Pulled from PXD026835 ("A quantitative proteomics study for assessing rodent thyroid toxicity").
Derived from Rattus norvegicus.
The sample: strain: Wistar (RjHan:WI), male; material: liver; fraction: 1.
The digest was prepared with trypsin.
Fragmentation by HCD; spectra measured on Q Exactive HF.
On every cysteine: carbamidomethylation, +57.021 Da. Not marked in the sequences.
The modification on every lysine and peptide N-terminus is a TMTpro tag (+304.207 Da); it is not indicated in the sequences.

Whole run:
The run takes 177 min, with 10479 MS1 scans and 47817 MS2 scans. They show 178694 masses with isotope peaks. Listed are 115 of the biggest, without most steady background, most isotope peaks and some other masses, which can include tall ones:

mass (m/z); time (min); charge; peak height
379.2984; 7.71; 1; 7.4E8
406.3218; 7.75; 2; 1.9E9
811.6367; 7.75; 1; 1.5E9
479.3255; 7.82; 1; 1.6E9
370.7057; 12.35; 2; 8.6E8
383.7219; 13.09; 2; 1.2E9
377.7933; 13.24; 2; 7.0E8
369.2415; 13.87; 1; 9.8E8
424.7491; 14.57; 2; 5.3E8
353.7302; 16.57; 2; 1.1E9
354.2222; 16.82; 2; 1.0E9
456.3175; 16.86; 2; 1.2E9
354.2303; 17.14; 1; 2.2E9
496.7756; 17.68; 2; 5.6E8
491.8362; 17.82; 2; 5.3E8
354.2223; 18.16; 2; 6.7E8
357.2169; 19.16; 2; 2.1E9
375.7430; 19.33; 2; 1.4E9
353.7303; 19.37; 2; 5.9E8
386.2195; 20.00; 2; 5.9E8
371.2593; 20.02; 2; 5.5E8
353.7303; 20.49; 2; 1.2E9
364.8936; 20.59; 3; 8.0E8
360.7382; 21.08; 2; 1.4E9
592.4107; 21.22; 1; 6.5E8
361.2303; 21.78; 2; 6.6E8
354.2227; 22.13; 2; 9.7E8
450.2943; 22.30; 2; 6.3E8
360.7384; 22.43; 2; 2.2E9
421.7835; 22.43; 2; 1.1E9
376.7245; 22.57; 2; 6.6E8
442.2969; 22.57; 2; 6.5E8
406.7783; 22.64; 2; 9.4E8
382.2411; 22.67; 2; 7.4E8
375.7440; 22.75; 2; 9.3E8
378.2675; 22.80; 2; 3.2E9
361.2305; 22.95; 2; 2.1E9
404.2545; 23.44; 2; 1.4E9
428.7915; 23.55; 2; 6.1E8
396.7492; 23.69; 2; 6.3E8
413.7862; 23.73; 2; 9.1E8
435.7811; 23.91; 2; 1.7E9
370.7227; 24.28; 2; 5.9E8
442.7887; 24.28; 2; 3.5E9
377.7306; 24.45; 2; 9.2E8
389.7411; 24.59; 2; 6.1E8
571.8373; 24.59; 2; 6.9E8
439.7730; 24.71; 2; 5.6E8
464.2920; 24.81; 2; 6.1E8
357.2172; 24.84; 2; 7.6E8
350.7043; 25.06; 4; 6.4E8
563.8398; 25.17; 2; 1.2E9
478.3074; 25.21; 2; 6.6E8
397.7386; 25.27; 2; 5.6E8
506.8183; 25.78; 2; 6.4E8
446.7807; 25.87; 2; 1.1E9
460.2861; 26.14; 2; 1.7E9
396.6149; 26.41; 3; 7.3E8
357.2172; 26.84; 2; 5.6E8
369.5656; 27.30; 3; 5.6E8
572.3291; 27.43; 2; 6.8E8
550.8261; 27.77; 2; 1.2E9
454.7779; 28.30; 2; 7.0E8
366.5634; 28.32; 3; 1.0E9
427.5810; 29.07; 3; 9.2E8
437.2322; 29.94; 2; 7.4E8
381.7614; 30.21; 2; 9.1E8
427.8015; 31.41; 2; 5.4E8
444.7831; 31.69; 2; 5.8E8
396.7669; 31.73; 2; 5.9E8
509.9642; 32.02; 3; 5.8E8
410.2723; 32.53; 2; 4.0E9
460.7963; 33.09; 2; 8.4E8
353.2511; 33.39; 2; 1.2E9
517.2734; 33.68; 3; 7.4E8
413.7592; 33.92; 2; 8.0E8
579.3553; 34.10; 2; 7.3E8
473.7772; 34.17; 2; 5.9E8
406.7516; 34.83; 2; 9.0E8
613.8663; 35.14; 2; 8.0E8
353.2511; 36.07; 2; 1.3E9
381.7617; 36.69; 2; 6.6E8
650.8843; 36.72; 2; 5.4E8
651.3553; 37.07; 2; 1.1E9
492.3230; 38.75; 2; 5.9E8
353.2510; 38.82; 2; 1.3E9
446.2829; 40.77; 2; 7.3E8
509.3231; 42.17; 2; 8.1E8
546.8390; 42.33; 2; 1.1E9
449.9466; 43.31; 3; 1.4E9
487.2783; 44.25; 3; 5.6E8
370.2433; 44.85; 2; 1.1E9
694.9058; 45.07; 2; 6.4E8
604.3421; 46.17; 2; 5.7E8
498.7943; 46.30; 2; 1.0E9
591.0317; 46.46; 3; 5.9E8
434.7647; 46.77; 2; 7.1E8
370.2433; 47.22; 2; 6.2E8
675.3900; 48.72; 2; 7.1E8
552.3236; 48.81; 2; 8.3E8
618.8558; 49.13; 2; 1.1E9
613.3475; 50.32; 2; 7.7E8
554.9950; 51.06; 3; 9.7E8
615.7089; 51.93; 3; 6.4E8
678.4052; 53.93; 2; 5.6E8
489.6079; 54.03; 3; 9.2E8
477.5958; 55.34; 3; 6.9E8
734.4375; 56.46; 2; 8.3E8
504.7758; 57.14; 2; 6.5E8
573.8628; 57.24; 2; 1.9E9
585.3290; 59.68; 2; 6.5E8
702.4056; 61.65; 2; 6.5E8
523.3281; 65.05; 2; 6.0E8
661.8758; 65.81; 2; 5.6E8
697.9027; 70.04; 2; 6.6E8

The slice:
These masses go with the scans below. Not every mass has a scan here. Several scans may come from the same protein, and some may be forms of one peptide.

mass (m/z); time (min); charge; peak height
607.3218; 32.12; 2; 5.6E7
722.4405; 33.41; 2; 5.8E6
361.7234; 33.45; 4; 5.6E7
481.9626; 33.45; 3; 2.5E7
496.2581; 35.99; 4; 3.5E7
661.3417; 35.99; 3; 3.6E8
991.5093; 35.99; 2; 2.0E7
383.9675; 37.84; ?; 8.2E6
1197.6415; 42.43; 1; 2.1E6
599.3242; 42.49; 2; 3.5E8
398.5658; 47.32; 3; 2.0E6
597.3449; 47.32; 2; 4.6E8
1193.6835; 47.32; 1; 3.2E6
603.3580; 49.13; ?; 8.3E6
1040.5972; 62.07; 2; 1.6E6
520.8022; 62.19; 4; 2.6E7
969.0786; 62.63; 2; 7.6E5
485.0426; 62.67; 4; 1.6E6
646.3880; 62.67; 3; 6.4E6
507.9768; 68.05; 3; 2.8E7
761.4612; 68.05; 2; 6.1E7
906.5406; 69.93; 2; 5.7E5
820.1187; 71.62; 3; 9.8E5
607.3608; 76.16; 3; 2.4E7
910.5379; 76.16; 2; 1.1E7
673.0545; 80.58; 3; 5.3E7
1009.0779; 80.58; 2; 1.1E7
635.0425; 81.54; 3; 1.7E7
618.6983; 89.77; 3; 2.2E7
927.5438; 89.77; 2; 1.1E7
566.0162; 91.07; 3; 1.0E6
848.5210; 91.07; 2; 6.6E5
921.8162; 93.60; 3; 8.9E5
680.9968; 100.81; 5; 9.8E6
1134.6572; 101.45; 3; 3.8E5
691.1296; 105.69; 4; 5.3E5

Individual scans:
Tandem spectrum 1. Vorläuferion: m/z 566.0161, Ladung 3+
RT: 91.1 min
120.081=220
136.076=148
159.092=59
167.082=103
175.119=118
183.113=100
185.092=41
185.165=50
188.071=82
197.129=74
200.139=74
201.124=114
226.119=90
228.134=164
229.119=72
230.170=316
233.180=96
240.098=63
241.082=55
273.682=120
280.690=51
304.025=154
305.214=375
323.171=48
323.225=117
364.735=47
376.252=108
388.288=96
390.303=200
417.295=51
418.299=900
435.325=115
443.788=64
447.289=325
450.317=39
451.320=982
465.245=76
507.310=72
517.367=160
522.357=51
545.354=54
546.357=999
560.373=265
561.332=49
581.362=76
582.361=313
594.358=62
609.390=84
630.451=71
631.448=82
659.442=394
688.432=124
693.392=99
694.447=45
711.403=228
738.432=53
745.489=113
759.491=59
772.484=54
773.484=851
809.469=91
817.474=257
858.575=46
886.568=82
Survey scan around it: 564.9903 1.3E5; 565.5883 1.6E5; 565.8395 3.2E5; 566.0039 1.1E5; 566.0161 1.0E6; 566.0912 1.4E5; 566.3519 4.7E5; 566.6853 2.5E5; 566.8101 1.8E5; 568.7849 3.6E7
Annotated peaks:
* 451.320 = y1
* 582.361 = y2
* 711.403 = y3
* 418.299 = b1
* 546.357 = b2
* 659.442 = b3
* 773.484 = b4
* 886.568 = b5
* 693.392 = y3-18
* 390.303 = a1
* 631.448 = a3
* 745.489 = a4
* 858.575 = a5
* 200.139 = internal LN-28
* 201.124 = internal VE-28
* 228.134 = internal LN
* 229.119 = internal VE
* 305.214 = tag ion
Putative peptide: LQLNIVEMK, probability 99%
Protein: N(G),N(G)-dimethylarginine dimethylaminohydrolase 1 (Ddah1, O08557)

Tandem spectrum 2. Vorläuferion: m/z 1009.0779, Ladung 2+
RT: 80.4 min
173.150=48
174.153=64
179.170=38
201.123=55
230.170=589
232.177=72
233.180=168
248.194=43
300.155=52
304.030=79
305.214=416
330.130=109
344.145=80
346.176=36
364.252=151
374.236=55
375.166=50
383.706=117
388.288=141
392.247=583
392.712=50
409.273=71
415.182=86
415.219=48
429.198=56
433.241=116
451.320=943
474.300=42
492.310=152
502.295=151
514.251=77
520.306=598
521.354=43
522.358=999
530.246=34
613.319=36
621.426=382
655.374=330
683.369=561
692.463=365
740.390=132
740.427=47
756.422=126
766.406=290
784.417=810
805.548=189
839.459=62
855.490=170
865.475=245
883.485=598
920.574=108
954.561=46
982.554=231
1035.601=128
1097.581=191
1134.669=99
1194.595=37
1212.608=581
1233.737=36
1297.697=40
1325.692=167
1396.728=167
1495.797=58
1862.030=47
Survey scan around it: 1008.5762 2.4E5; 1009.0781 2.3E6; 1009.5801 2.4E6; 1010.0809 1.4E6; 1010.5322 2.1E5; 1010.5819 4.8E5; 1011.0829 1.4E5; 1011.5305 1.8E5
Annotated peaks:
* 451.320 = y1
* 522.358 = y2
* 621.426 = y3
* 692.463 = y4
* 805.548 = y5
* 920.574 = y6
* 1035.601 = y7
* 1134.669 = y8
* 1233.737 = y9
* 392.247 = b1
* 520.306 = b2
* 683.369 = b3
* 784.417 = b4
* 883.485 = b5
* 982.554 = b6
* 1097.581 = b7
* 1212.608 = b8
* 1325.692 = b9
* 1396.728 = b10
* 1495.797 = b11
* 740.427 = y11-18(2+)
* 502.295 = b2-18
* 766.406 = b4-18
* 865.475 = b5-18
* 1194.595 = b8-18
* 364.252 = a1
* 492.310 = a2
* 655.374 = a3
* 756.422 = a4
* 855.490 = a5
* 954.561 = a6
* 1297.697 = a9
* 201.123 = internal TV
* 300.155 = internal DIA
* 330.130 = internal VDD
* 344.145 = internal DDI
* 415.182 = internal DDIA
* 415.219 = internal TVVD
* 429.198 = internal VVDD
* 305.214 = tag ion
Putative peptide: SQYTVVDDIAVAK, probability 99%
Protein: Alcohol dehydrogenase 1 (Adh1, P06757)

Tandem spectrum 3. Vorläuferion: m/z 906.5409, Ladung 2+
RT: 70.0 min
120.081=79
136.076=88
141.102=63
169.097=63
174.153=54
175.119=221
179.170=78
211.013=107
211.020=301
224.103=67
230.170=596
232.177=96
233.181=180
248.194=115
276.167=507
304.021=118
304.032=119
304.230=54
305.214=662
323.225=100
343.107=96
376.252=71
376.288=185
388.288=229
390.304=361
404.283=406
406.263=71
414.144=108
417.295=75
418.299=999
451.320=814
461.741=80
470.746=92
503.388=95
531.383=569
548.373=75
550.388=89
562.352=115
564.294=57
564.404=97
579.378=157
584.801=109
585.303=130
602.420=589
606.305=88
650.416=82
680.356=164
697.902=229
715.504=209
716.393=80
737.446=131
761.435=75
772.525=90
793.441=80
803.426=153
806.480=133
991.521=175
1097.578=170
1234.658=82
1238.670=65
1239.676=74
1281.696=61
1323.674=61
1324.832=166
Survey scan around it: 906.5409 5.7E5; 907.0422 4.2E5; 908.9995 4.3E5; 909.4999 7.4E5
Annotated peaks:
* 451.320 = y1
* 579.378 = y2
* 650.416 = y3
* 737.446 = y4
* 1097.578 = y8
* 1281.696 = y10
* 418.299 = b1
* 531.383 = b2
* 602.420 = b3
* 715.504 = b4
* 772.525 = b5
* 562.352 = y2-17
* 390.304 = a1
* 503.388 = a2
* 305.214 = tag ion
Putative peptide: LIAIGSSESAQK, probability 99%
Protein: N(G),N(G)-dimethylarginine dimethylaminohydrolase 1 (Ddah1, O08557)

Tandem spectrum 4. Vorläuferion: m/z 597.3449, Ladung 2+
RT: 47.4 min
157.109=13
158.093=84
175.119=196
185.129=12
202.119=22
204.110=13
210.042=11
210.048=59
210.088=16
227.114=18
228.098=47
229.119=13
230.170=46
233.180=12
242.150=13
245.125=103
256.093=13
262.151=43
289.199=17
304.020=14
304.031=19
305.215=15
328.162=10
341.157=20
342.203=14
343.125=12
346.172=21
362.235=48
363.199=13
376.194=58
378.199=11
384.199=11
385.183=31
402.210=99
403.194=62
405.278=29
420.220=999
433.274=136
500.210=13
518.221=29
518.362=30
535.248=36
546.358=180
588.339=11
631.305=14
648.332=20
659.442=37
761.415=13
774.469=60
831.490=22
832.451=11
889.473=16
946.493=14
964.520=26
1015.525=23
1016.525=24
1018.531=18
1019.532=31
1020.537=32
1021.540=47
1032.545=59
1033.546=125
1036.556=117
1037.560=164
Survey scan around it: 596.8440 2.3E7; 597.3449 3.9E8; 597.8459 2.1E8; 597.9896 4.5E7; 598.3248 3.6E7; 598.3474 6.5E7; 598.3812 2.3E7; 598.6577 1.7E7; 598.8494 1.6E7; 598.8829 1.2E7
Annotated peaks:
* 175.119 = y1
* 262.151 = y2
* 363.199 = y3
* 420.220 = y4
* 535.248 = y5
* 648.332 = y6
* 761.415 = y7
* 832.451 = y8
* 362.235 = b1
* 433.274 = b2
* 546.358 = b3
* 659.442 = b4
* 774.469 = b5
* 831.490 = b6
* 157.109 = y1-18
* 158.093 = y1-17
* 245.125 = y2-17
* 346.172 = y3-17
* 402.210 = y4-18
* 403.194 = y4-17
* 518.221 = y5-17
* 631.305 = y6-17
* 405.278 = a2
* 518.362 = a3
* 588.339 = p-18(2+)
* 185.129 = internal AL
* 229.119 = internal LD
* 342.203 = internal LLD
* 305.215 = tag ion
Putative peptide: GALLDGTSR, probability 99%
Protein: Alcohol dehydrogenase 1 (Adh1, P06757)

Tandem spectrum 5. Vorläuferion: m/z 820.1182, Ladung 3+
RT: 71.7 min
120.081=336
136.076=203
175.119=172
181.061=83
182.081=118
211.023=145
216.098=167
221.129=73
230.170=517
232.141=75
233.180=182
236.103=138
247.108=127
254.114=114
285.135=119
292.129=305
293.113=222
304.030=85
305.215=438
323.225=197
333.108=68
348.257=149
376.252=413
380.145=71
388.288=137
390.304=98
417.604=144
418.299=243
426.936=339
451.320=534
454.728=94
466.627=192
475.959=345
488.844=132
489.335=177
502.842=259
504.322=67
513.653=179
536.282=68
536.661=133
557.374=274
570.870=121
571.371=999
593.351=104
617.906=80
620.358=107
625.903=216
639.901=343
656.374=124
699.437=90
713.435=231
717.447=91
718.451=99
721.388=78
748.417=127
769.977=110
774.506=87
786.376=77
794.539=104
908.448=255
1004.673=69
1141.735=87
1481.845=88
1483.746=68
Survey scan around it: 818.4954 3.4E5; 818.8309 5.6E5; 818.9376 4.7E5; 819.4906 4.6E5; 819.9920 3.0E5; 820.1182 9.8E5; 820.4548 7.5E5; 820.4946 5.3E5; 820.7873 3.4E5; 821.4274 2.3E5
Annotated peaks:
* 182.081 = y1
* 794.539 = b2
* 1004.673 = b4
* 502.842 = b4(2+)
* 1141.735 = b5
* 571.371 = b5(2+)
* 639.901 = b6(2+)
* 713.435 = b7(2+)
* 769.977 = b8(2+)
* 292.129 = y2-18
* 293.113 = y2-17
* 380.145 = y3-17
* 120.081 = Imm-F
* 136.076 = Imm-Y
* 305.215 = tag ion
Putative peptide: GKPIHHFISTSTFSQY, probability 90%
Protein: Alcohol dehydrogenase 1 (Adh1, P06757)

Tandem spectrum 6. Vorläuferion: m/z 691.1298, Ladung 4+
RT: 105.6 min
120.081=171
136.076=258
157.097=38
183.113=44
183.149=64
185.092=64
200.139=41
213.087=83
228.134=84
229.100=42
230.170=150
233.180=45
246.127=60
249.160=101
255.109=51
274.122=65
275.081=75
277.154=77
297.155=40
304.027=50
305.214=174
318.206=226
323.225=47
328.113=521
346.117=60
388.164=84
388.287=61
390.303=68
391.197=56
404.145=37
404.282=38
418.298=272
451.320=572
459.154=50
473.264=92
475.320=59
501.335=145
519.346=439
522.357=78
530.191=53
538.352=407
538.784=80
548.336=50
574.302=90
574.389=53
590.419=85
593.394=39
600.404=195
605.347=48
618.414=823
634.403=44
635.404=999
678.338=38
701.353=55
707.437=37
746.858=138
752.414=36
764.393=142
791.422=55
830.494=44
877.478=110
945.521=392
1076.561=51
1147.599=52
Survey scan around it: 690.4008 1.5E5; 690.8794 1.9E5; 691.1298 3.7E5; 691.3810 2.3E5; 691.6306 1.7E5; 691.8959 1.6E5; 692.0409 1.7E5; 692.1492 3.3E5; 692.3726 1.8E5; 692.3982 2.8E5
Annotated peaks:
* 451.320 = y1
* 538.352 = y2
* 635.404 = y3
* 318.206 = y3(2+)
* 418.298 = b1
* 519.346 = b2
* 618.414 = b3
* 830.494 = b5
* 945.521 = b6
* 501.335 = b2-18
* 600.404 = b3-18
* 390.303 = a1
* 590.419 = a3
* 157.097 = internal PS-28
* 185.092 = internal PS
* 200.139 = internal LN-28
* 213.087 = internal PD
* 228.134 = internal LN
* 246.127 = internal CI-28
* 249.160 = internal IY-28
* 274.122 = internal CI
* 275.081 = internal NC
* 277.154 = internal IY
* 328.113 = internal PDD
* 346.117 = internal ANC
* 388.164 = internal NCI
* 391.197 = internal YLN
* 136.076 = Imm-Y
* 305.214 = tag ion
Putative peptide: LTVPDDM[+15.9949]AANCIYLNIPSK via the M+2 peak, probability 75%; alternatively LTVPDDM[+15.9949]AAN[+0.9840]CIYLNIPSK via the M+1 peak, probability 5%; alternatively something else, probability 20%
Protein: N(G),N(G)-dimethylarginine dimethylaminohydrolase 1 (Ddah1, O08557)

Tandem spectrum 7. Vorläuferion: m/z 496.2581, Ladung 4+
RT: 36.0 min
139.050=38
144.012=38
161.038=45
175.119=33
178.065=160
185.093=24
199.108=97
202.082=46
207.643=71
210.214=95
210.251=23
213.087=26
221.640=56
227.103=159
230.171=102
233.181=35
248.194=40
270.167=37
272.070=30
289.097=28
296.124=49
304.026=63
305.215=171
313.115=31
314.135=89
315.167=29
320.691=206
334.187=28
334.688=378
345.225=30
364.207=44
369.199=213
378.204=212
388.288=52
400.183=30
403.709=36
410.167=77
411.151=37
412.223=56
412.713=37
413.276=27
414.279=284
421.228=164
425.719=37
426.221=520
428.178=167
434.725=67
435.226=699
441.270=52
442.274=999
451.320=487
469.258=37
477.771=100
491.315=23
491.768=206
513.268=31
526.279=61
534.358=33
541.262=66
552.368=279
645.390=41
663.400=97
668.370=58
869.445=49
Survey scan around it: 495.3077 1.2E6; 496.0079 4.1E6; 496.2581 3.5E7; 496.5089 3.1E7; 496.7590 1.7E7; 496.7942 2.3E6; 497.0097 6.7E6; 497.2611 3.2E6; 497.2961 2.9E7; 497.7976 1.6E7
Annotated peaks:
* 451.320 = y1
* 552.368 = y2
* 442.274 = b1
* 221.640 = b1(2+)
* 270.167 = b2(2+)
* 668.370 = b3
* 334.688 = b3(2+)
* 378.204 = b4(2+)
* 869.445 = b5
* 435.226 = b5(2+)
* 491.768 = b6(2+)
* 534.358 = y2-18
* 663.400 = y3-17
* 412.223 = y4-17(2+)
* 369.199 = b4-18(2+)
* 426.221 = b5-18(2+)
* 414.279 = a1
* 199.108 = internal PE-28
* 202.082 = internal SN
* 227.103 = internal PE
* 289.097 = internal CQ
* 296.124 = internal PES-18
* 314.135 = internal PES
* 315.167 = internal SNL
* 428.178 = internal PESN
* 541.262 = internal PESNL
* 305.215 = tag ion
Putative peptide: HPESNLCCQTK, probability 99%
Protein: Alcohol dehydrogenase 1 (Adh1, P06757)

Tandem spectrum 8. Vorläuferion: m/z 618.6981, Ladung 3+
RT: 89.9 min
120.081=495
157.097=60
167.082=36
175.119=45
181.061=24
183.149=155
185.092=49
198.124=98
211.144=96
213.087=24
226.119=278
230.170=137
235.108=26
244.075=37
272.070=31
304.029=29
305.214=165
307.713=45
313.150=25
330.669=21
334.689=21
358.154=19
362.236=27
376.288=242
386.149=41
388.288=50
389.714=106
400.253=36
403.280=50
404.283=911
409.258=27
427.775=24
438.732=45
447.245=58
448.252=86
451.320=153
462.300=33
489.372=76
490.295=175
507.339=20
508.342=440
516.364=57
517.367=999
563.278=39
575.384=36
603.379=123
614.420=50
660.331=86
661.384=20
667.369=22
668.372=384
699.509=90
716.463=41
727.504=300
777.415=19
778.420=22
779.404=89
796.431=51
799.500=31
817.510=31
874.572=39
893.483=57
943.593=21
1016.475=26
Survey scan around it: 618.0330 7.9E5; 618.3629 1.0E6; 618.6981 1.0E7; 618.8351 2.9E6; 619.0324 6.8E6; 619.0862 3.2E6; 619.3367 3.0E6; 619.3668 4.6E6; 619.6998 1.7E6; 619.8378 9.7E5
Annotated peaks:
* 451.320 = y1
* 508.342 = y2
* 668.372 = y3
* 334.689 = y3(2+)
* 796.431 = y4
* 893.483 = y5
* 447.245 = y5(2+)
* 404.283 = b1
* 517.367 = b2
* 614.420 = b3
* 727.504 = b4
* 874.572 = b5
* 778.420 = y4-18
* 779.404 = y4-17
* 438.732 = y5-17(2+)
* 943.593 = b6-18
* 376.288 = a1
* 489.372 = a2
* 699.509 = a4
* 157.097 = internal SP-28
* 167.082 = internal SP-18
* 183.149 = internal IP-28
* 185.092 = internal SP
* 198.124 = internal PQ-28
* 211.144 = internal IP
* 226.119 = internal PQ
* 235.108 = internal FS
* 313.150 = internal SPQ
* 386.149 = internal PQC
* 120.081 = Imm-F
* 305.214 = tag ion
Putative peptide: VIPLFSPQCGK, probability 99%
Protein: Alcohol dehydrogenase 1 (Adh1, P06757)
Probable co-eluting peptide: GQILTMANPIIGNGGAPDTTAR (4+), giving y1 175.119, y4 448.252, b2 490.295, y5 563.278, b3 603.379, y6 660.331, b4 716.463, b5 817.510, y11 1016.475

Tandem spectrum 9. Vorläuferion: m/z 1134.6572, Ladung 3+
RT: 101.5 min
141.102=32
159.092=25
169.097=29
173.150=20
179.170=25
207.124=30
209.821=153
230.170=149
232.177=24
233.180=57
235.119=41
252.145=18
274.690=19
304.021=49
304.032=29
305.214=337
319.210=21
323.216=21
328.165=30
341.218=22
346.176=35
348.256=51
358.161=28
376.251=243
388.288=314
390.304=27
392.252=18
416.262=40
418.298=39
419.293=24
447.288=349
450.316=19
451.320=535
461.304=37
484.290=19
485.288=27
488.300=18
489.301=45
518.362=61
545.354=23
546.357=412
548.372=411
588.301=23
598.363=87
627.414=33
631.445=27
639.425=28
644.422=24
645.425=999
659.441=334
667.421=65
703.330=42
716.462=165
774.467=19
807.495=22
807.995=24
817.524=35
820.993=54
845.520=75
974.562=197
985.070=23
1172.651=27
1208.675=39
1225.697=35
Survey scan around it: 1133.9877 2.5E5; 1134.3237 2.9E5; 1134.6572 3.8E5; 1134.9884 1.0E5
Annotated peaks:
* 451.320 = y1
* 548.372 = y2
* 274.690 = y2(2+)
* 645.425 = y3
* 323.216 = y3(2+)
* 716.462 = y4
* 376.251 = b1
* 447.288 = b2
* 546.357 = b3
* 659.441 = b4
* 845.520 = b5
* 974.562 = b6
* 1208.675 = b8
* 820.993 = b9(2+)
* 627.414 = y3-18
* 985.070 = b12-17(2+)
* 348.256 = a1
* 419.293 = a2
* 518.362 = a3
* 631.445 = a4
* 817.524 = a5
* 141.102 = internal AP-28
* 169.097 = internal AP
* 207.124 = internal PH-28
* 235.119 = internal PH
* 328.165 = internal PFT-18
* 346.176 = internal PFT
* 358.161 = internal IED
* 588.301 = internal PFTIE
* 667.421 = internal PHK
* 703.330 = internal PFTIED
* 159.092 = Imm-W
* 305.214 = tag ion
Putative peptide: AAVLWEPHKPFTIEDIEVAPPK via the M+2 peak, probability 99%
Protein: Alcohol dehydrogenase 1 (Adh1, P06757)

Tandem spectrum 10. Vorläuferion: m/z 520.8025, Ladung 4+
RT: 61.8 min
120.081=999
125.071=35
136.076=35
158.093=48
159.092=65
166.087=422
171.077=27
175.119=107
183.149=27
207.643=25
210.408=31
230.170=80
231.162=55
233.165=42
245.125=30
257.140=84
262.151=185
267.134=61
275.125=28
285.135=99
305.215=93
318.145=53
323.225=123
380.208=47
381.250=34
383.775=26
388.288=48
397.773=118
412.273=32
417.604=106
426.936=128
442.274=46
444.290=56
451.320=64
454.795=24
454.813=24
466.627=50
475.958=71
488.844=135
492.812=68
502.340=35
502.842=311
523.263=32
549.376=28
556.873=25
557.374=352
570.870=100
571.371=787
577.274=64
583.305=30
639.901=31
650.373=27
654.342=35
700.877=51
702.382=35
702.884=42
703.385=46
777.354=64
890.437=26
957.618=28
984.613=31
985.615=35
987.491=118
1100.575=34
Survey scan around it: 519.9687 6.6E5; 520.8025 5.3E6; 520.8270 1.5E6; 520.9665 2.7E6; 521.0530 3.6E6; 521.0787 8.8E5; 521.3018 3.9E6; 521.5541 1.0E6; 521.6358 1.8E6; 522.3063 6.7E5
Compared with scan 5, the neutral mass is about 378.15 Da lighter. Shared peaks include scan 5's b4(2+), b5(2+) and b6(2+).
Annotated peaks:
* 166.087 = y1
* 267.134 = y2
* 397.773 = b2(2+)
* 502.842 = b4(2+)
* 571.371 = b5(2+)
* 381.250 = b5(3+)
* 639.901 = b6(2+)
* 426.936 = b6(3+)
* 475.958 = b7(3+)
* 257.140 = internal HF-28
* 275.125 = internal HH
* 285.135 = internal HF
* 120.081 = Imm-F
* 305.215 = tag ion
Putative peptide: GKPIHHFISTSTF, probability 98%
Protein: Alcohol dehydrogenase 1 (Adh1, P06757)

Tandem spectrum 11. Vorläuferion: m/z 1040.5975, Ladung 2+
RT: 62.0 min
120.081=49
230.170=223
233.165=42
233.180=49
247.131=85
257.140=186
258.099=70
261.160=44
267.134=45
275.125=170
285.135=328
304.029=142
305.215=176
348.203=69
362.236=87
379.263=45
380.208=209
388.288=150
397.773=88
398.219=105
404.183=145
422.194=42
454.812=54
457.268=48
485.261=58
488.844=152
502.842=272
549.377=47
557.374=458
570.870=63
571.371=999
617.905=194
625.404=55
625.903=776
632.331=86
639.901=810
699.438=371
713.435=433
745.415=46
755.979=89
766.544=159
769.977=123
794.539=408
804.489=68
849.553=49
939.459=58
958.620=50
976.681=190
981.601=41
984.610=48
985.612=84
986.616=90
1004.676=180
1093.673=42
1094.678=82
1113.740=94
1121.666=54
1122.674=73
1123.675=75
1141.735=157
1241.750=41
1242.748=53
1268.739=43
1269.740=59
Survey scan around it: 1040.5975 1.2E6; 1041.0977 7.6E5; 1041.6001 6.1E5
Relative to scan 5, this peptide measures about 378.15 Da lighter. The peaks in common include that scan's b2, b4, b5, b6(2+), b7(2+) and b8(2+).
Annotated peaks:
* 267.134 = y2
* 939.459 = y8
* 362.236 = b1
* 794.539 = b2
* 1004.676 = b4
* 1141.735 = b5
* 639.901 = b6(2+)
* 713.435 = b7(2+)
* 769.977 = b8(2+)
* 804.489 = b9-18(2+)
* 766.544 = a2
* 976.681 = a4
* 1113.740 = a5
* 348.203 = internal PIH
* 398.219 = internal HFI
* 422.194 = internal HHF
* 485.261 = internal PIHH
* 632.331 = internal PIHHF
* 745.415 = internal PIHHFI
* 120.081 = Imm-F
* 305.215 = tag ion
Putative peptide: GKPIHHFISTSTF, probability 99%
Protein: Alcohol dehydrogenase 1 (Adh1, P06757)

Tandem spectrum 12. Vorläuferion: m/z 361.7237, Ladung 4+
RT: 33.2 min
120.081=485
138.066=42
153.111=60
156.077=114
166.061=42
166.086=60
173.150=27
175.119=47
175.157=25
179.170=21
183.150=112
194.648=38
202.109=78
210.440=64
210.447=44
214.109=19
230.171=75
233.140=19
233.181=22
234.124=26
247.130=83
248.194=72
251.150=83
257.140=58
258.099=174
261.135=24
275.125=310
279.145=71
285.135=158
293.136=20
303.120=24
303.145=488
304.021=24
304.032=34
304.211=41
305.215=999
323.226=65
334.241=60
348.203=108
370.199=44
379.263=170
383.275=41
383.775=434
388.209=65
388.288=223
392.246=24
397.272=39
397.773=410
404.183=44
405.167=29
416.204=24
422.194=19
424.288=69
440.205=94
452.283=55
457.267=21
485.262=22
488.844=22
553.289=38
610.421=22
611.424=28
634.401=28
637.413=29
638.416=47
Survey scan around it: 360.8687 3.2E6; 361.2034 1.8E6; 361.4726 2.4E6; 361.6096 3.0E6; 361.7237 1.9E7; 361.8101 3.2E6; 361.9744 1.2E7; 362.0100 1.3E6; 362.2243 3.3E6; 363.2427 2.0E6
Annotated peaks:
* 166.086 = y1
* 303.145 = y2
* 440.205 = y3
* 553.289 = y4
* 397.773 = b2(2+)
* 285.135 = y2-18
* 422.194 = y3-18
* 334.241 = a1
* 348.203 = internal PIH
* 388.209 = internal IHH
* 485.262 = internal PIHH
* 120.081 = Imm-F
* 305.215 = tag ion
Putative peptide: GKPIHHF, probability 99%
Protein: Alcohol dehydrogenase 1 (Adh1, P06757)

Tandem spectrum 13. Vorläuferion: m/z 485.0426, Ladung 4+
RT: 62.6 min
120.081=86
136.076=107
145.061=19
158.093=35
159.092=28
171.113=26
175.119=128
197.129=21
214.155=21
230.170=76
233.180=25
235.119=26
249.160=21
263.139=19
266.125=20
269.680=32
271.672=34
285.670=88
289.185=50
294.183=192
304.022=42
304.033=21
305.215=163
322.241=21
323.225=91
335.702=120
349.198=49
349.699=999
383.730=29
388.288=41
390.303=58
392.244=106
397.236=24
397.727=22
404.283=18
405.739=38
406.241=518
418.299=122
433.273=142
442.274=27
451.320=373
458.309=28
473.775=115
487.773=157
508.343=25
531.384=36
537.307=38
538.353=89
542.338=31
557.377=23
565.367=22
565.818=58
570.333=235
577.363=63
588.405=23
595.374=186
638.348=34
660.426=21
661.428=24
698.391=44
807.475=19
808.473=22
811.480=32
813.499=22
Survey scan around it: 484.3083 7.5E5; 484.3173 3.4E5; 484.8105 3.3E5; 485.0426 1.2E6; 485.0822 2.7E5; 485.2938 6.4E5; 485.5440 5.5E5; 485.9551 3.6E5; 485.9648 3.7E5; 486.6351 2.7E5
Annotated peaks:
* 451.320 = y1
* 538.353 = y2
* 269.680 = y2(2+)
* 595.374 = y3
* 433.273 = b1
* 570.333 = b2
* 285.670 = b2(2+)
* 698.391 = b3
* 349.699 = b3(2+)
* 811.480 = b4
* 406.241 = b4(2+)
* 487.773 = b5(2+)
* 537.307 = b6(2+)
* 565.818 = b7(2+)
* 577.363 = y3-18
* 289.185 = y3-18(2+)
* 397.236 = b4-18(2+)
* 397.727 = b4-17(2+)
* 542.338 = a2
* 145.061 = internal GS
* 171.113 = internal LG
* 263.139 = internal YV
* 266.125 = internal HQ
* 136.076 = Imm-Y
* 305.215 = tag ion
Putative peptide: QHQLYVGVLGSK, probability 99%
Protein: N(G),N(G)-dimethylarginine dimethylaminohydrolase 1 (Ddah1, O08557)

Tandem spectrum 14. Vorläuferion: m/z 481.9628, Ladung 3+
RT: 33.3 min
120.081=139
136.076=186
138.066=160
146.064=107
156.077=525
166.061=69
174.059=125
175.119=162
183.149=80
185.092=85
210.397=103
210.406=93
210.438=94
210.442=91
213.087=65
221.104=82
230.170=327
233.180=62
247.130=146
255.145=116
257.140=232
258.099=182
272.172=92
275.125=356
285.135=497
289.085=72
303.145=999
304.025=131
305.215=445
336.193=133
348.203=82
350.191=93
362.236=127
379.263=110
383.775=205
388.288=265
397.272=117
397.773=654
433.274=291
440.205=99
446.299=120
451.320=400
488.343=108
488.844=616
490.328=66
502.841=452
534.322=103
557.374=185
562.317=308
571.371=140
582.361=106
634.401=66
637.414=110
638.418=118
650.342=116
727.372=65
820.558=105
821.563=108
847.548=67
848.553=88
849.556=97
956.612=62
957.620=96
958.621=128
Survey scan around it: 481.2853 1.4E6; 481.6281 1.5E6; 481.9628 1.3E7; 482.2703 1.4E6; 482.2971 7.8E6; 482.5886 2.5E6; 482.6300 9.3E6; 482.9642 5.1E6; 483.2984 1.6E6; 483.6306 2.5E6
The same neutral mass as scan 12, at another charge and at about the same time. Shared peaks include scan 12's b2(2+), y2 and y3.
Annotated peaks:
* 303.145 = y2
* 440.205 = y3
* 650.342 = y5
* 362.236 = b1
* 397.773 = b2(2+)
* 446.299 = b3(2+)
* 502.841 = b4(2+)
* 571.371 = b5(2+)
* 285.135 = y2-18
* 348.203 = internal PIH
* 120.081 = Imm-F
* 305.215 = tag ion
Putative peptide: GKPIHHF, probability 95%
Protein: Alcohol dehydrogenase 1 (Adh1, P06757)

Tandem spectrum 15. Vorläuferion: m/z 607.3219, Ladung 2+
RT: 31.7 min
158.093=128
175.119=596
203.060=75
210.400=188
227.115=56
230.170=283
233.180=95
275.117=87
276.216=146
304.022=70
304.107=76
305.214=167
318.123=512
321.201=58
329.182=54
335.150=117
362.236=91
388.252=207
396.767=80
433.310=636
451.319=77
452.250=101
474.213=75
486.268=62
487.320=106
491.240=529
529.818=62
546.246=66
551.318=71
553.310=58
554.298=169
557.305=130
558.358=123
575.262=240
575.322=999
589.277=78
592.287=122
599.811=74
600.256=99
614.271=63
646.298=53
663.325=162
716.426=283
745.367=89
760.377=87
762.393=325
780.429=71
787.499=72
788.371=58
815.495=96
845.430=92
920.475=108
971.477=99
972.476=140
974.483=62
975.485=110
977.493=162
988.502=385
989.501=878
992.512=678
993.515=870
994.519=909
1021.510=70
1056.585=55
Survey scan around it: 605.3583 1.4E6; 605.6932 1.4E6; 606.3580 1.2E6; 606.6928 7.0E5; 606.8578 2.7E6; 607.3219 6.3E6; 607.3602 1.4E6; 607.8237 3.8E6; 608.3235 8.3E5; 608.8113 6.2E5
Annotated peaks:
* 175.119 = y1
* 335.150 = y2
* 491.240 = y4
* 592.287 = y5
* 663.325 = y6
* 762.393 = y7
* 452.250 = b1
* 551.318 = b2
* 780.429 = b5
* 158.093 = y1-17
* 318.123 = y2-17
* 474.213 = y4-17
* 575.262 = y5-17
* 646.298 = y6-17
* 745.367 = y7-17
* 487.320 = b2-64
* 558.358 = b3-64
* 716.426 = b5-64
* 815.495 = b6-64
* 1021.510 = b7-18
* 575.322 = p-64(2+)
* 329.182 = internal VATG
* 305.214 = tag ion
Putative peptide: M[+15.9949]VATGVCR, probability 99%
Protein: Alcohol dehydrogenase 1 (Adh1, P06757)

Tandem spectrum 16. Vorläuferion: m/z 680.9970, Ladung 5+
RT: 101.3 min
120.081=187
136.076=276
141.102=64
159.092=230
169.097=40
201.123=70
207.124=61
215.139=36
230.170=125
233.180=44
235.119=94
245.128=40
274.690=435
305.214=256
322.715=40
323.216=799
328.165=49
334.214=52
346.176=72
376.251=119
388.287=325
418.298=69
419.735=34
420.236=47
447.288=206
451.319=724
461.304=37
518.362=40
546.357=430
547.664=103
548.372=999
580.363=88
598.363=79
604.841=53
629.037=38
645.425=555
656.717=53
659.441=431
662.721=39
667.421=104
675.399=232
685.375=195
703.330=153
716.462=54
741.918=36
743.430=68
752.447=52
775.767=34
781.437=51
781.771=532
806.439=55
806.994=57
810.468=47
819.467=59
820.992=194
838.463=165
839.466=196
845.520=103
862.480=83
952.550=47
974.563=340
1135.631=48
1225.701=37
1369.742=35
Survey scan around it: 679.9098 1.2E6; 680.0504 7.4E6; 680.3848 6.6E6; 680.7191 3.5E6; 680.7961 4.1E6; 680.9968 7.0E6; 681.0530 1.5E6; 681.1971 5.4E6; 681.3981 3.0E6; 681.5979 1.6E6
Annotated peaks:
* 451.319 = y1
* 548.372 = y2
* 274.690 = y2(2+)
* 645.425 = y3
* 323.216 = y3(2+)
* 716.462 = y4
* 376.251 = b1
* 447.288 = b2
* 546.357 = b3
* 659.441 = b4
* 845.520 = b5
* 974.563 = b6
* 604.841 = b8(2+)
* 820.992 = b9(2+)
* 547.664 = b9(3+)
* 629.037 = b11(3+)
* 662.721 = b12(3+)
* 743.430 = b14(3+)
* 781.771 = b15(3+)
* 819.467 = b16(3+)
* 862.480 = b17(3+)
* 518.362 = a3
* 141.102 = internal AP-28
* 169.097 = internal AP
* 207.124 = internal PH-28
* 215.139 = internal TI
* 235.119 = internal PH
* 245.128 = internal PF
* 328.165 = internal PFT-18
* 346.176 = internal PFT
* 667.421 = internal PHK
* 703.330 = internal PFTIED
* 120.081 = Imm-F
* 159.092 = Imm-W
* 305.214 = tag ion
Putative peptide: AAVLWEPHKPFTIEDIEVAPPK via the M+1 peak, probability 99%
Protein: Alcohol dehydrogenase 1 (Adh1, P06757)

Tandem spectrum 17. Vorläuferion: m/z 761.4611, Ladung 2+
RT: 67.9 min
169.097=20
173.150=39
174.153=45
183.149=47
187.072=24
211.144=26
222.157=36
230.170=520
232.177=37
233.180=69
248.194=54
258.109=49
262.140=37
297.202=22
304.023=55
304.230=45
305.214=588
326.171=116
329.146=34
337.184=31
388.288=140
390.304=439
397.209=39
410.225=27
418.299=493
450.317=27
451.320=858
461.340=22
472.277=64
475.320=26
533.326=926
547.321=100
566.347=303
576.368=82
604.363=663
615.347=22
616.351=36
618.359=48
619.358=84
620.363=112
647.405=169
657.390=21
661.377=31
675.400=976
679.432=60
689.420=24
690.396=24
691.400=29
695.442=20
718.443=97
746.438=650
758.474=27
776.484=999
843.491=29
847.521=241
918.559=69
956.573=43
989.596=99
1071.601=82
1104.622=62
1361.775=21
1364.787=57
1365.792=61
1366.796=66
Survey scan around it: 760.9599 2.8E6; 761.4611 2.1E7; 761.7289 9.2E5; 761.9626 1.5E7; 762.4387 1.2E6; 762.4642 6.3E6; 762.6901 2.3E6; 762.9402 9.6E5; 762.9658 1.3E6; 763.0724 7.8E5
Annotated peaks:
* 451.320 = y1
* 566.347 = y2
* 679.432 = y3
* 776.484 = y4
* 847.521 = y5
* 918.559 = y6
* 989.596 = y7
* 1104.622 = y8
* 418.299 = b1
* 533.326 = b2
* 604.363 = b3
* 675.400 = b4
* 746.438 = b5
* 843.491 = b6
* 956.573 = b7
* 1071.601 = b8
* 758.474 = y4-18
* 657.390 = b4-18
* 390.304 = a1
* 576.368 = a3
* 647.405 = a4
* 718.443 = a5
* 169.097 = internal AP
* 183.149 = internal PL-28
* 187.072 = internal DA
* 211.144 = internal PL
* 258.109 = internal DAA
* 326.171 = internal PLD
* 329.146 = internal DAAA
* 397.209 = internal APLD
* 305.214 = tag ion
Putative peptide: IDAAAPLDK, probability 99%
Protein: Alcohol dehydrogenase 1 (Adh1, P06757)

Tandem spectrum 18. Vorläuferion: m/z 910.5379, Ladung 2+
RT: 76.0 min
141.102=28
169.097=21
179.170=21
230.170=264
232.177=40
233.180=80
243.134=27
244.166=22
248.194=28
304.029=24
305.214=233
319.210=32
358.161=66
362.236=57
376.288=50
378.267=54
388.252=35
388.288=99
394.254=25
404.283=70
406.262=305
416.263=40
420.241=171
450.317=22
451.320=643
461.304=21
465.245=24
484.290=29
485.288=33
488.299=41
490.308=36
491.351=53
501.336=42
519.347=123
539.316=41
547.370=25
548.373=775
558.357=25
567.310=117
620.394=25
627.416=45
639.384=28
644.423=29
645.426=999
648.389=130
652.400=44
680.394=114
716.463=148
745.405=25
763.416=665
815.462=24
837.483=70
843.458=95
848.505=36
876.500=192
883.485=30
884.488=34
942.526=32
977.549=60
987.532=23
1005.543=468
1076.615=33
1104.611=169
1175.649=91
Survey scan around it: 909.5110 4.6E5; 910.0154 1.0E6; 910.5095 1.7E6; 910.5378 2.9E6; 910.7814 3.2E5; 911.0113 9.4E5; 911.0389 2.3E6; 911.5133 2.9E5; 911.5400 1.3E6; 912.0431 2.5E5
Annotated peaks:
* 451.320 = y1
* 548.373 = y2
* 645.426 = y3
* 716.463 = y4
* 406.262 = b1
* 519.347 = b2
* 648.389 = b3
* 763.416 = b4
* 876.500 = b5
* 1005.543 = b6
* 1104.611 = b7
* 1175.649 = b8
* 627.416 = y3-18
* 501.336 = b2-18
* 745.405 = b4-18
* 987.532 = b6-18
* 378.267 = a1
* 491.351 = a2
* 620.394 = a3
* 848.505 = a5
* 977.549 = a6
* 1076.615 = a7
* 141.102 = internal AP-28
* 169.097 = internal AP
* 243.134 = internal IE
* 358.161 = internal IED
* 305.214 = tag ion
Putative peptide: TIEDIEVAPPK, probability 99%
Protein: Alcohol dehydrogenase 1 (Adh1, P06757)

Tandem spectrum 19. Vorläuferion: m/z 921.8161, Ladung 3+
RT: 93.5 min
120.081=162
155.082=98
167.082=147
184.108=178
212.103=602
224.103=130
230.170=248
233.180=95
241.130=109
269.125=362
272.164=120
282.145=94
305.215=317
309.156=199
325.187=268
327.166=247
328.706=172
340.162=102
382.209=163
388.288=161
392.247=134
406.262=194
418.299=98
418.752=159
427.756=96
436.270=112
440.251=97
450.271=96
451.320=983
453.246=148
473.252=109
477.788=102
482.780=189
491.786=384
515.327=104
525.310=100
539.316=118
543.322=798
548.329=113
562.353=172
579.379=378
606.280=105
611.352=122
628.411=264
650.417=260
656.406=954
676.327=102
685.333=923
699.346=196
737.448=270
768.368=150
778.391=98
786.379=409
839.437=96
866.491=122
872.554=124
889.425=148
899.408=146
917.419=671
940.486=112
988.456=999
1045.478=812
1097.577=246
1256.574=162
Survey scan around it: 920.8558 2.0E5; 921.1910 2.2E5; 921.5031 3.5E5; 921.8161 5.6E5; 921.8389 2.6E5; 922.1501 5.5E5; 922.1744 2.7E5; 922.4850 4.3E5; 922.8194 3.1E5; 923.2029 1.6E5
Against scan 3, this peptide measures about 951.36 Da heavier. Recurring here: scan 3's y1, y2, y3, y4 and y8.
Annotated peaks:
* 451.320 = y1
* 579.379 = y2
* 650.417 = y3
* 737.448 = y4
* 866.491 = y5
* 1097.577 = y8
* 392.247 = b1
* 539.316 = b2
* 699.346 = b3
* 786.379 = b4
* 917.419 = b5
* 988.456 = b6
* 1045.478 = b7
* 1256.574 = b9
* 562.353 = y2-17
* 768.368 = b4-18
* 899.408 = b5-18
* 889.425 = a5
* 269.125 = internal GPN
* 325.187 = internal PNL
* 340.162 = internal AGPN
* 382.209 = internal GPNL
* 120.081 = Imm-F
* 305.215 = tag ion
Putative peptide: SFCSMAGPNLIAIGSSESAQK, probability 99%
Protein: N(G),N(G)-dimethylarginine dimethylaminohydrolase 1 (Ddah1, O08557)

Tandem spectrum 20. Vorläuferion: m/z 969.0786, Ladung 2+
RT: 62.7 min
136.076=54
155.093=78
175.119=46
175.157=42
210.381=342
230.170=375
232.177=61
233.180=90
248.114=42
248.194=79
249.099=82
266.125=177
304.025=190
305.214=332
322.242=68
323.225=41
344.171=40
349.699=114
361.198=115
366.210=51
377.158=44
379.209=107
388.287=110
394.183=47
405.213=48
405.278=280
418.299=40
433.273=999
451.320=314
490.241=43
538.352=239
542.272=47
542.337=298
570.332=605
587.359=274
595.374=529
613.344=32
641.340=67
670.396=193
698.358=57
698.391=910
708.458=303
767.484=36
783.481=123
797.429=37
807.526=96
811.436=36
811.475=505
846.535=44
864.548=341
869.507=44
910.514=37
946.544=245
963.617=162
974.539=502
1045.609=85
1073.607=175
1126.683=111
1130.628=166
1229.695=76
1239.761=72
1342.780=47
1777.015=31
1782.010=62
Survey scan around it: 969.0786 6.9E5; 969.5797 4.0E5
Same neutral mass as scan 13, at another charge and at about the same time. The peaks in common include that scan's b1, b2, b3, b4, y1, y2 and y3.
Annotated peaks:
* 451.320 = y1
* 538.352 = y2
* 595.374 = y3
* 708.458 = y4
* 807.526 = y5
* 864.548 = y6
* 963.617 = y7
* 1126.683 = y8
* 1239.761 = y9
* 433.273 = b1
* 570.332 = b2
* 698.391 = b3
* 811.475 = b4
* 974.539 = b5
* 1073.607 = b6
* 1130.628 = b7
* 1229.695 = b8
* 1342.780 = b9
* 846.535 = y6-18
* 405.278 = a1
* 542.337 = a2
* 670.396 = a3
* 783.481 = a4
* 946.544 = a5
* 1045.609 = a6
* 266.125 = internal HQ
* 379.209 = internal HQL
* 405.213 = internal QLY
* 542.272 = internal HQLY
* 136.076 = Imm-Y
* 305.214 = tag ion
Putative peptide: QHQLYVGVLGSK, probability 99%
Protein: N(G),N(G)-dimethylarginine dimethylaminohydrolase 1 (Ddah1, O08557)

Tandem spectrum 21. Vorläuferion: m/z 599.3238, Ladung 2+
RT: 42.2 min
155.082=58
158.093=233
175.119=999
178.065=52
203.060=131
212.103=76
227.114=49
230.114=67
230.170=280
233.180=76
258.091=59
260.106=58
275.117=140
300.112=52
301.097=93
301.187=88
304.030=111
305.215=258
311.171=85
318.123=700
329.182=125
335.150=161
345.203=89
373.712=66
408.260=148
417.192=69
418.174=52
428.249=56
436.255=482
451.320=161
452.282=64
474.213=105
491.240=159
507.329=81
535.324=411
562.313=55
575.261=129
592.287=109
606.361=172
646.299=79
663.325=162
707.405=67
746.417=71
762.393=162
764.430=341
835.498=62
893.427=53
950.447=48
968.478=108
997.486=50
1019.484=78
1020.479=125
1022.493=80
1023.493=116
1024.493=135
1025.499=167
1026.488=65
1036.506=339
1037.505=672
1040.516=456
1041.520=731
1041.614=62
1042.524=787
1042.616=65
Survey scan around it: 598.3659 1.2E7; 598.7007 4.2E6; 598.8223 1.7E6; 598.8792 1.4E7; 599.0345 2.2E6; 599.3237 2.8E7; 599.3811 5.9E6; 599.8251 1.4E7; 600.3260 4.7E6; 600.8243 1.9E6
Relative to scan 15, the neutral mass is about 16.00 Da lighter. Shared peaks include scan 15's y1, y2, y4, y5, y6 and y7. Moved by the same mass: that scan's b1 to 436.255, b2 to 535.324, b5 to 764.430.
Annotated peaks:
* 175.119 = y1
* 335.150 = y2
* 491.240 = y4
* 592.287 = y5
* 663.325 = y6
* 762.393 = y7
* 436.255 = b1
* 535.324 = b2
* 606.361 = b3
* 707.405 = b4
* 764.430 = b5
* 158.093 = y1-17
* 318.123 = y2-17
* 417.192 = y3-17
* 474.213 = y4-17
* 575.261 = y5-17
* 646.299 = y6-17
* 746.417 = b5-18
* 408.260 = a1
* 507.329 = a2
* 212.103 = internal ATG-18
* 230.114 = internal ATG
* 260.106 = internal VC
* 329.182 = internal VATG
* 418.174 = internal TGVC
* 305.215 = tag ion
Putative peptide: MVATGVCR, probability 99%
Protein: Alcohol dehydrogenase 1 (Adh1, P06757)

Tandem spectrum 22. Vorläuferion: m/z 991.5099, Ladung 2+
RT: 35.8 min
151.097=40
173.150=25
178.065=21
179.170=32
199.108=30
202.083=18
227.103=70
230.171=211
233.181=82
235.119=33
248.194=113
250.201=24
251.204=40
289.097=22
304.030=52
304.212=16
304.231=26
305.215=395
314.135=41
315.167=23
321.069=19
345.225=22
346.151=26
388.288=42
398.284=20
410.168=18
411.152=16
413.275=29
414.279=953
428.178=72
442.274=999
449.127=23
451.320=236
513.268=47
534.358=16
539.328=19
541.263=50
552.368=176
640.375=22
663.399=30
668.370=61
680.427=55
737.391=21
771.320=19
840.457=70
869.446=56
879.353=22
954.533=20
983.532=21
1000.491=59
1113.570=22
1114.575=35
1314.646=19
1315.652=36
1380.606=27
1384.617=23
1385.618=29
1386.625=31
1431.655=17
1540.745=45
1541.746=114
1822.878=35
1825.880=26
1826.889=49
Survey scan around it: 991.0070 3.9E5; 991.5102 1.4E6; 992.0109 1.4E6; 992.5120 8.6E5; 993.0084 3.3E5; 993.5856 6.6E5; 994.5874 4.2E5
Same neutral mass as scan 7, at another charge and at about the same time. Recurring here: scan 7's b1, b3, b5, y1 and y2.
Annotated peaks:
* 451.320 = y1
* 552.368 = y2
* 680.427 = y3
* 840.457 = y4
* 1000.491 = y5
* 1113.570 = y6
* 1314.646 = y8
* 1540.745 = y10
* 442.274 = b1
* 539.328 = b2
* 668.370 = b3
* 869.446 = b5
* 534.358 = y2-18
* 663.399 = y3-17
* 737.391 = b4-18
* 414.279 = a1
* 640.375 = a3
* 199.108 = internal PE-28
* 202.083 = internal SN
* 227.103 = internal PE
* 289.097 = internal CQ
* 314.135 = internal PES
* 315.167 = internal SNL
* 321.069 = internal CC
* 428.178 = internal PESN
* 449.127 = internal CCQ
* 541.263 = internal PESNL
* 305.215 = tag ion
Putative peptide: HPESNLCCQTK, probability 99%
Protein: Alcohol dehydrogenase 1 (Adh1, P06757)

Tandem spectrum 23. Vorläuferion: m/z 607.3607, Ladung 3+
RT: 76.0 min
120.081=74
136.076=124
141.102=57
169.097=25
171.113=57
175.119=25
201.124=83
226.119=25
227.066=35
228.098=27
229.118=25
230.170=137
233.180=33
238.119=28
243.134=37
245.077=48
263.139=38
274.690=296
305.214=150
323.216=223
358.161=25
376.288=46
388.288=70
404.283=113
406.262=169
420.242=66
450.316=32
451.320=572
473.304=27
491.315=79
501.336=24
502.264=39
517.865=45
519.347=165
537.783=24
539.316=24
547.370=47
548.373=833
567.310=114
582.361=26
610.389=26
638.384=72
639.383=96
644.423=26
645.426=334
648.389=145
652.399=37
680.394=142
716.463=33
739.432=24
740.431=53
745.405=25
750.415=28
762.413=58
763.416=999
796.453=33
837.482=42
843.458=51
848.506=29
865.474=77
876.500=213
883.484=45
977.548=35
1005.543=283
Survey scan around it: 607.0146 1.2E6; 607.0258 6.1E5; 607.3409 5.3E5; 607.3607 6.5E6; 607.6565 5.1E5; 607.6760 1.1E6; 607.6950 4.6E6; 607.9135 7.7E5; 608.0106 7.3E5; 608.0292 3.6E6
The same neutral mass as scan 18, at another charge and at about the same time. Recurring here: that scan's b3, b4, b5, b6, y1, y2, y3 and y4.
Annotated peaks:
* 451.320 = y1
* 548.373 = y2
* 274.690 = y2(2+)
* 645.426 = y3
* 323.216 = y3(2+)
* 716.463 = y4
* 406.262 = b1
* 519.347 = b2
* 648.389 = b3
* 763.416 = b4
* 876.500 = b5
* 1005.543 = b6
* 501.336 = b2-18
* 745.405 = b4-18
* 848.506 = a5
* 977.548 = a6
* 141.102 = internal AP-28
* 169.097 = internal AP
* 171.113 = internal VA
* 201.124 = internal DI-28
* 227.066 = internal ED-18
* 229.118 = internal DI
* 243.134 = internal IE
* 245.077 = internal ED
* 358.161 = internal IED
* 305.214 = tag ion
Putative peptide: TIEDIEVAPPK, probability 99%
Protein: Alcohol dehydrogenase 1 (Adh1, P06757)

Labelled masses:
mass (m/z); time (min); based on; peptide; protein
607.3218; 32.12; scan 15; M[+15.9949]VATGVCR; Adh1
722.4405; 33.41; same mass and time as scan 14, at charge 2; GKPIHHF; Adh1
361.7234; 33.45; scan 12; GKPIHHF; Adh1
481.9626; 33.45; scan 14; GKPIHHF; Adh1
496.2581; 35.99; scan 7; HPESNLCCQTK; Adh1
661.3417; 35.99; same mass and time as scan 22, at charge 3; HPESNLCCQTK; Adh1
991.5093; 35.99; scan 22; HPESNLCCQTK; Adh1
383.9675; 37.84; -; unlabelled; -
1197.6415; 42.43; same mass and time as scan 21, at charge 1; MVATGVCR; Adh1
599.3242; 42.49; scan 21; MVATGVCR; Adh1
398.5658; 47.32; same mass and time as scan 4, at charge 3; GALLDGTSR; Adh1
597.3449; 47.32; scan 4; GALLDGTSR; Adh1
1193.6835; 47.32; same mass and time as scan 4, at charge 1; GALLDGTSR; Adh1
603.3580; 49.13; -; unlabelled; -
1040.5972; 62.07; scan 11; GKPIHHFISTSTF; Adh1
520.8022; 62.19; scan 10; GKPIHHFISTSTF; Adh1
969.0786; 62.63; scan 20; QHQLYVGVLGSK; Ddah1
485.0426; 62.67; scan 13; QHQLYVGVLGSK; Ddah1
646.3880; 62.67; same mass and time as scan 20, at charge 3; QHQLYVGVLGSK; Ddah1
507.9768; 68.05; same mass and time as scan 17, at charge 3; IDAAAPLDK; Adh1
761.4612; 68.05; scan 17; IDAAAPLDK; Adh1
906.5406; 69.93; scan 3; LIAIGSSESAQK; Ddah1
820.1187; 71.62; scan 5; GKPIHHFISTSTFSQY; Adh1
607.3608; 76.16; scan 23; TIEDIEVAPPK; Adh1
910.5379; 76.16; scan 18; TIEDIEVAPPK; Adh1
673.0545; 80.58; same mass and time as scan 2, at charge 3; SQYTVVDDIAVAK; Adh1
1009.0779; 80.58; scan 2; SQYTVVDDIAVAK; Adh1
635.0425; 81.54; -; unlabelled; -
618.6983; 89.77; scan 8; VIPLFSPQCGK; Adh1
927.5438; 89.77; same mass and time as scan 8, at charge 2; VIPLFSPQCGK; Adh1
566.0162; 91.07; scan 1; LQLNIVEMK; Ddah1
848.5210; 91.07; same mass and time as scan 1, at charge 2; LQLNIVEMK; Ddah1
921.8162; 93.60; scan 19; SFCSMAGPNLIAIGSSESAQK; Ddah1
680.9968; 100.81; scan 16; AAVLWEPHKPFTIEDIEVAPPK via the M+1 peak; Adh1
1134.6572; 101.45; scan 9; AAVLWEPHKPFTIEDIEVAPPK via the M+2 peak; Adh1
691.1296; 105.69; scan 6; LTVPDDM[+15.9949]AANCIYLNIPSK via the M+2 peak (uncertain); Ddah1

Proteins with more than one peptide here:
- Scans 1, 3, 6, 13, 19 and 20: 5 peptides of N(G),N(G)-dimethylarginine dimethylaminohydrolase 1 (Ddah1, O08557). These scans cover residues 46-57, 112-120, 176-196 and 212-230 of its 285 residues.
- Scans 2, 4, 5, 7, 8, 9, 10, 11, 12, 14, 15, 16, 17, 18, 21, 22 and 23: 11 peptides of Alcohol dehydrogenase 1 (Adh1, P06757). These scans cover residues 12-33, 41-48, 90-100, 106-116, 123-131 and 136-170 of its 376 residues.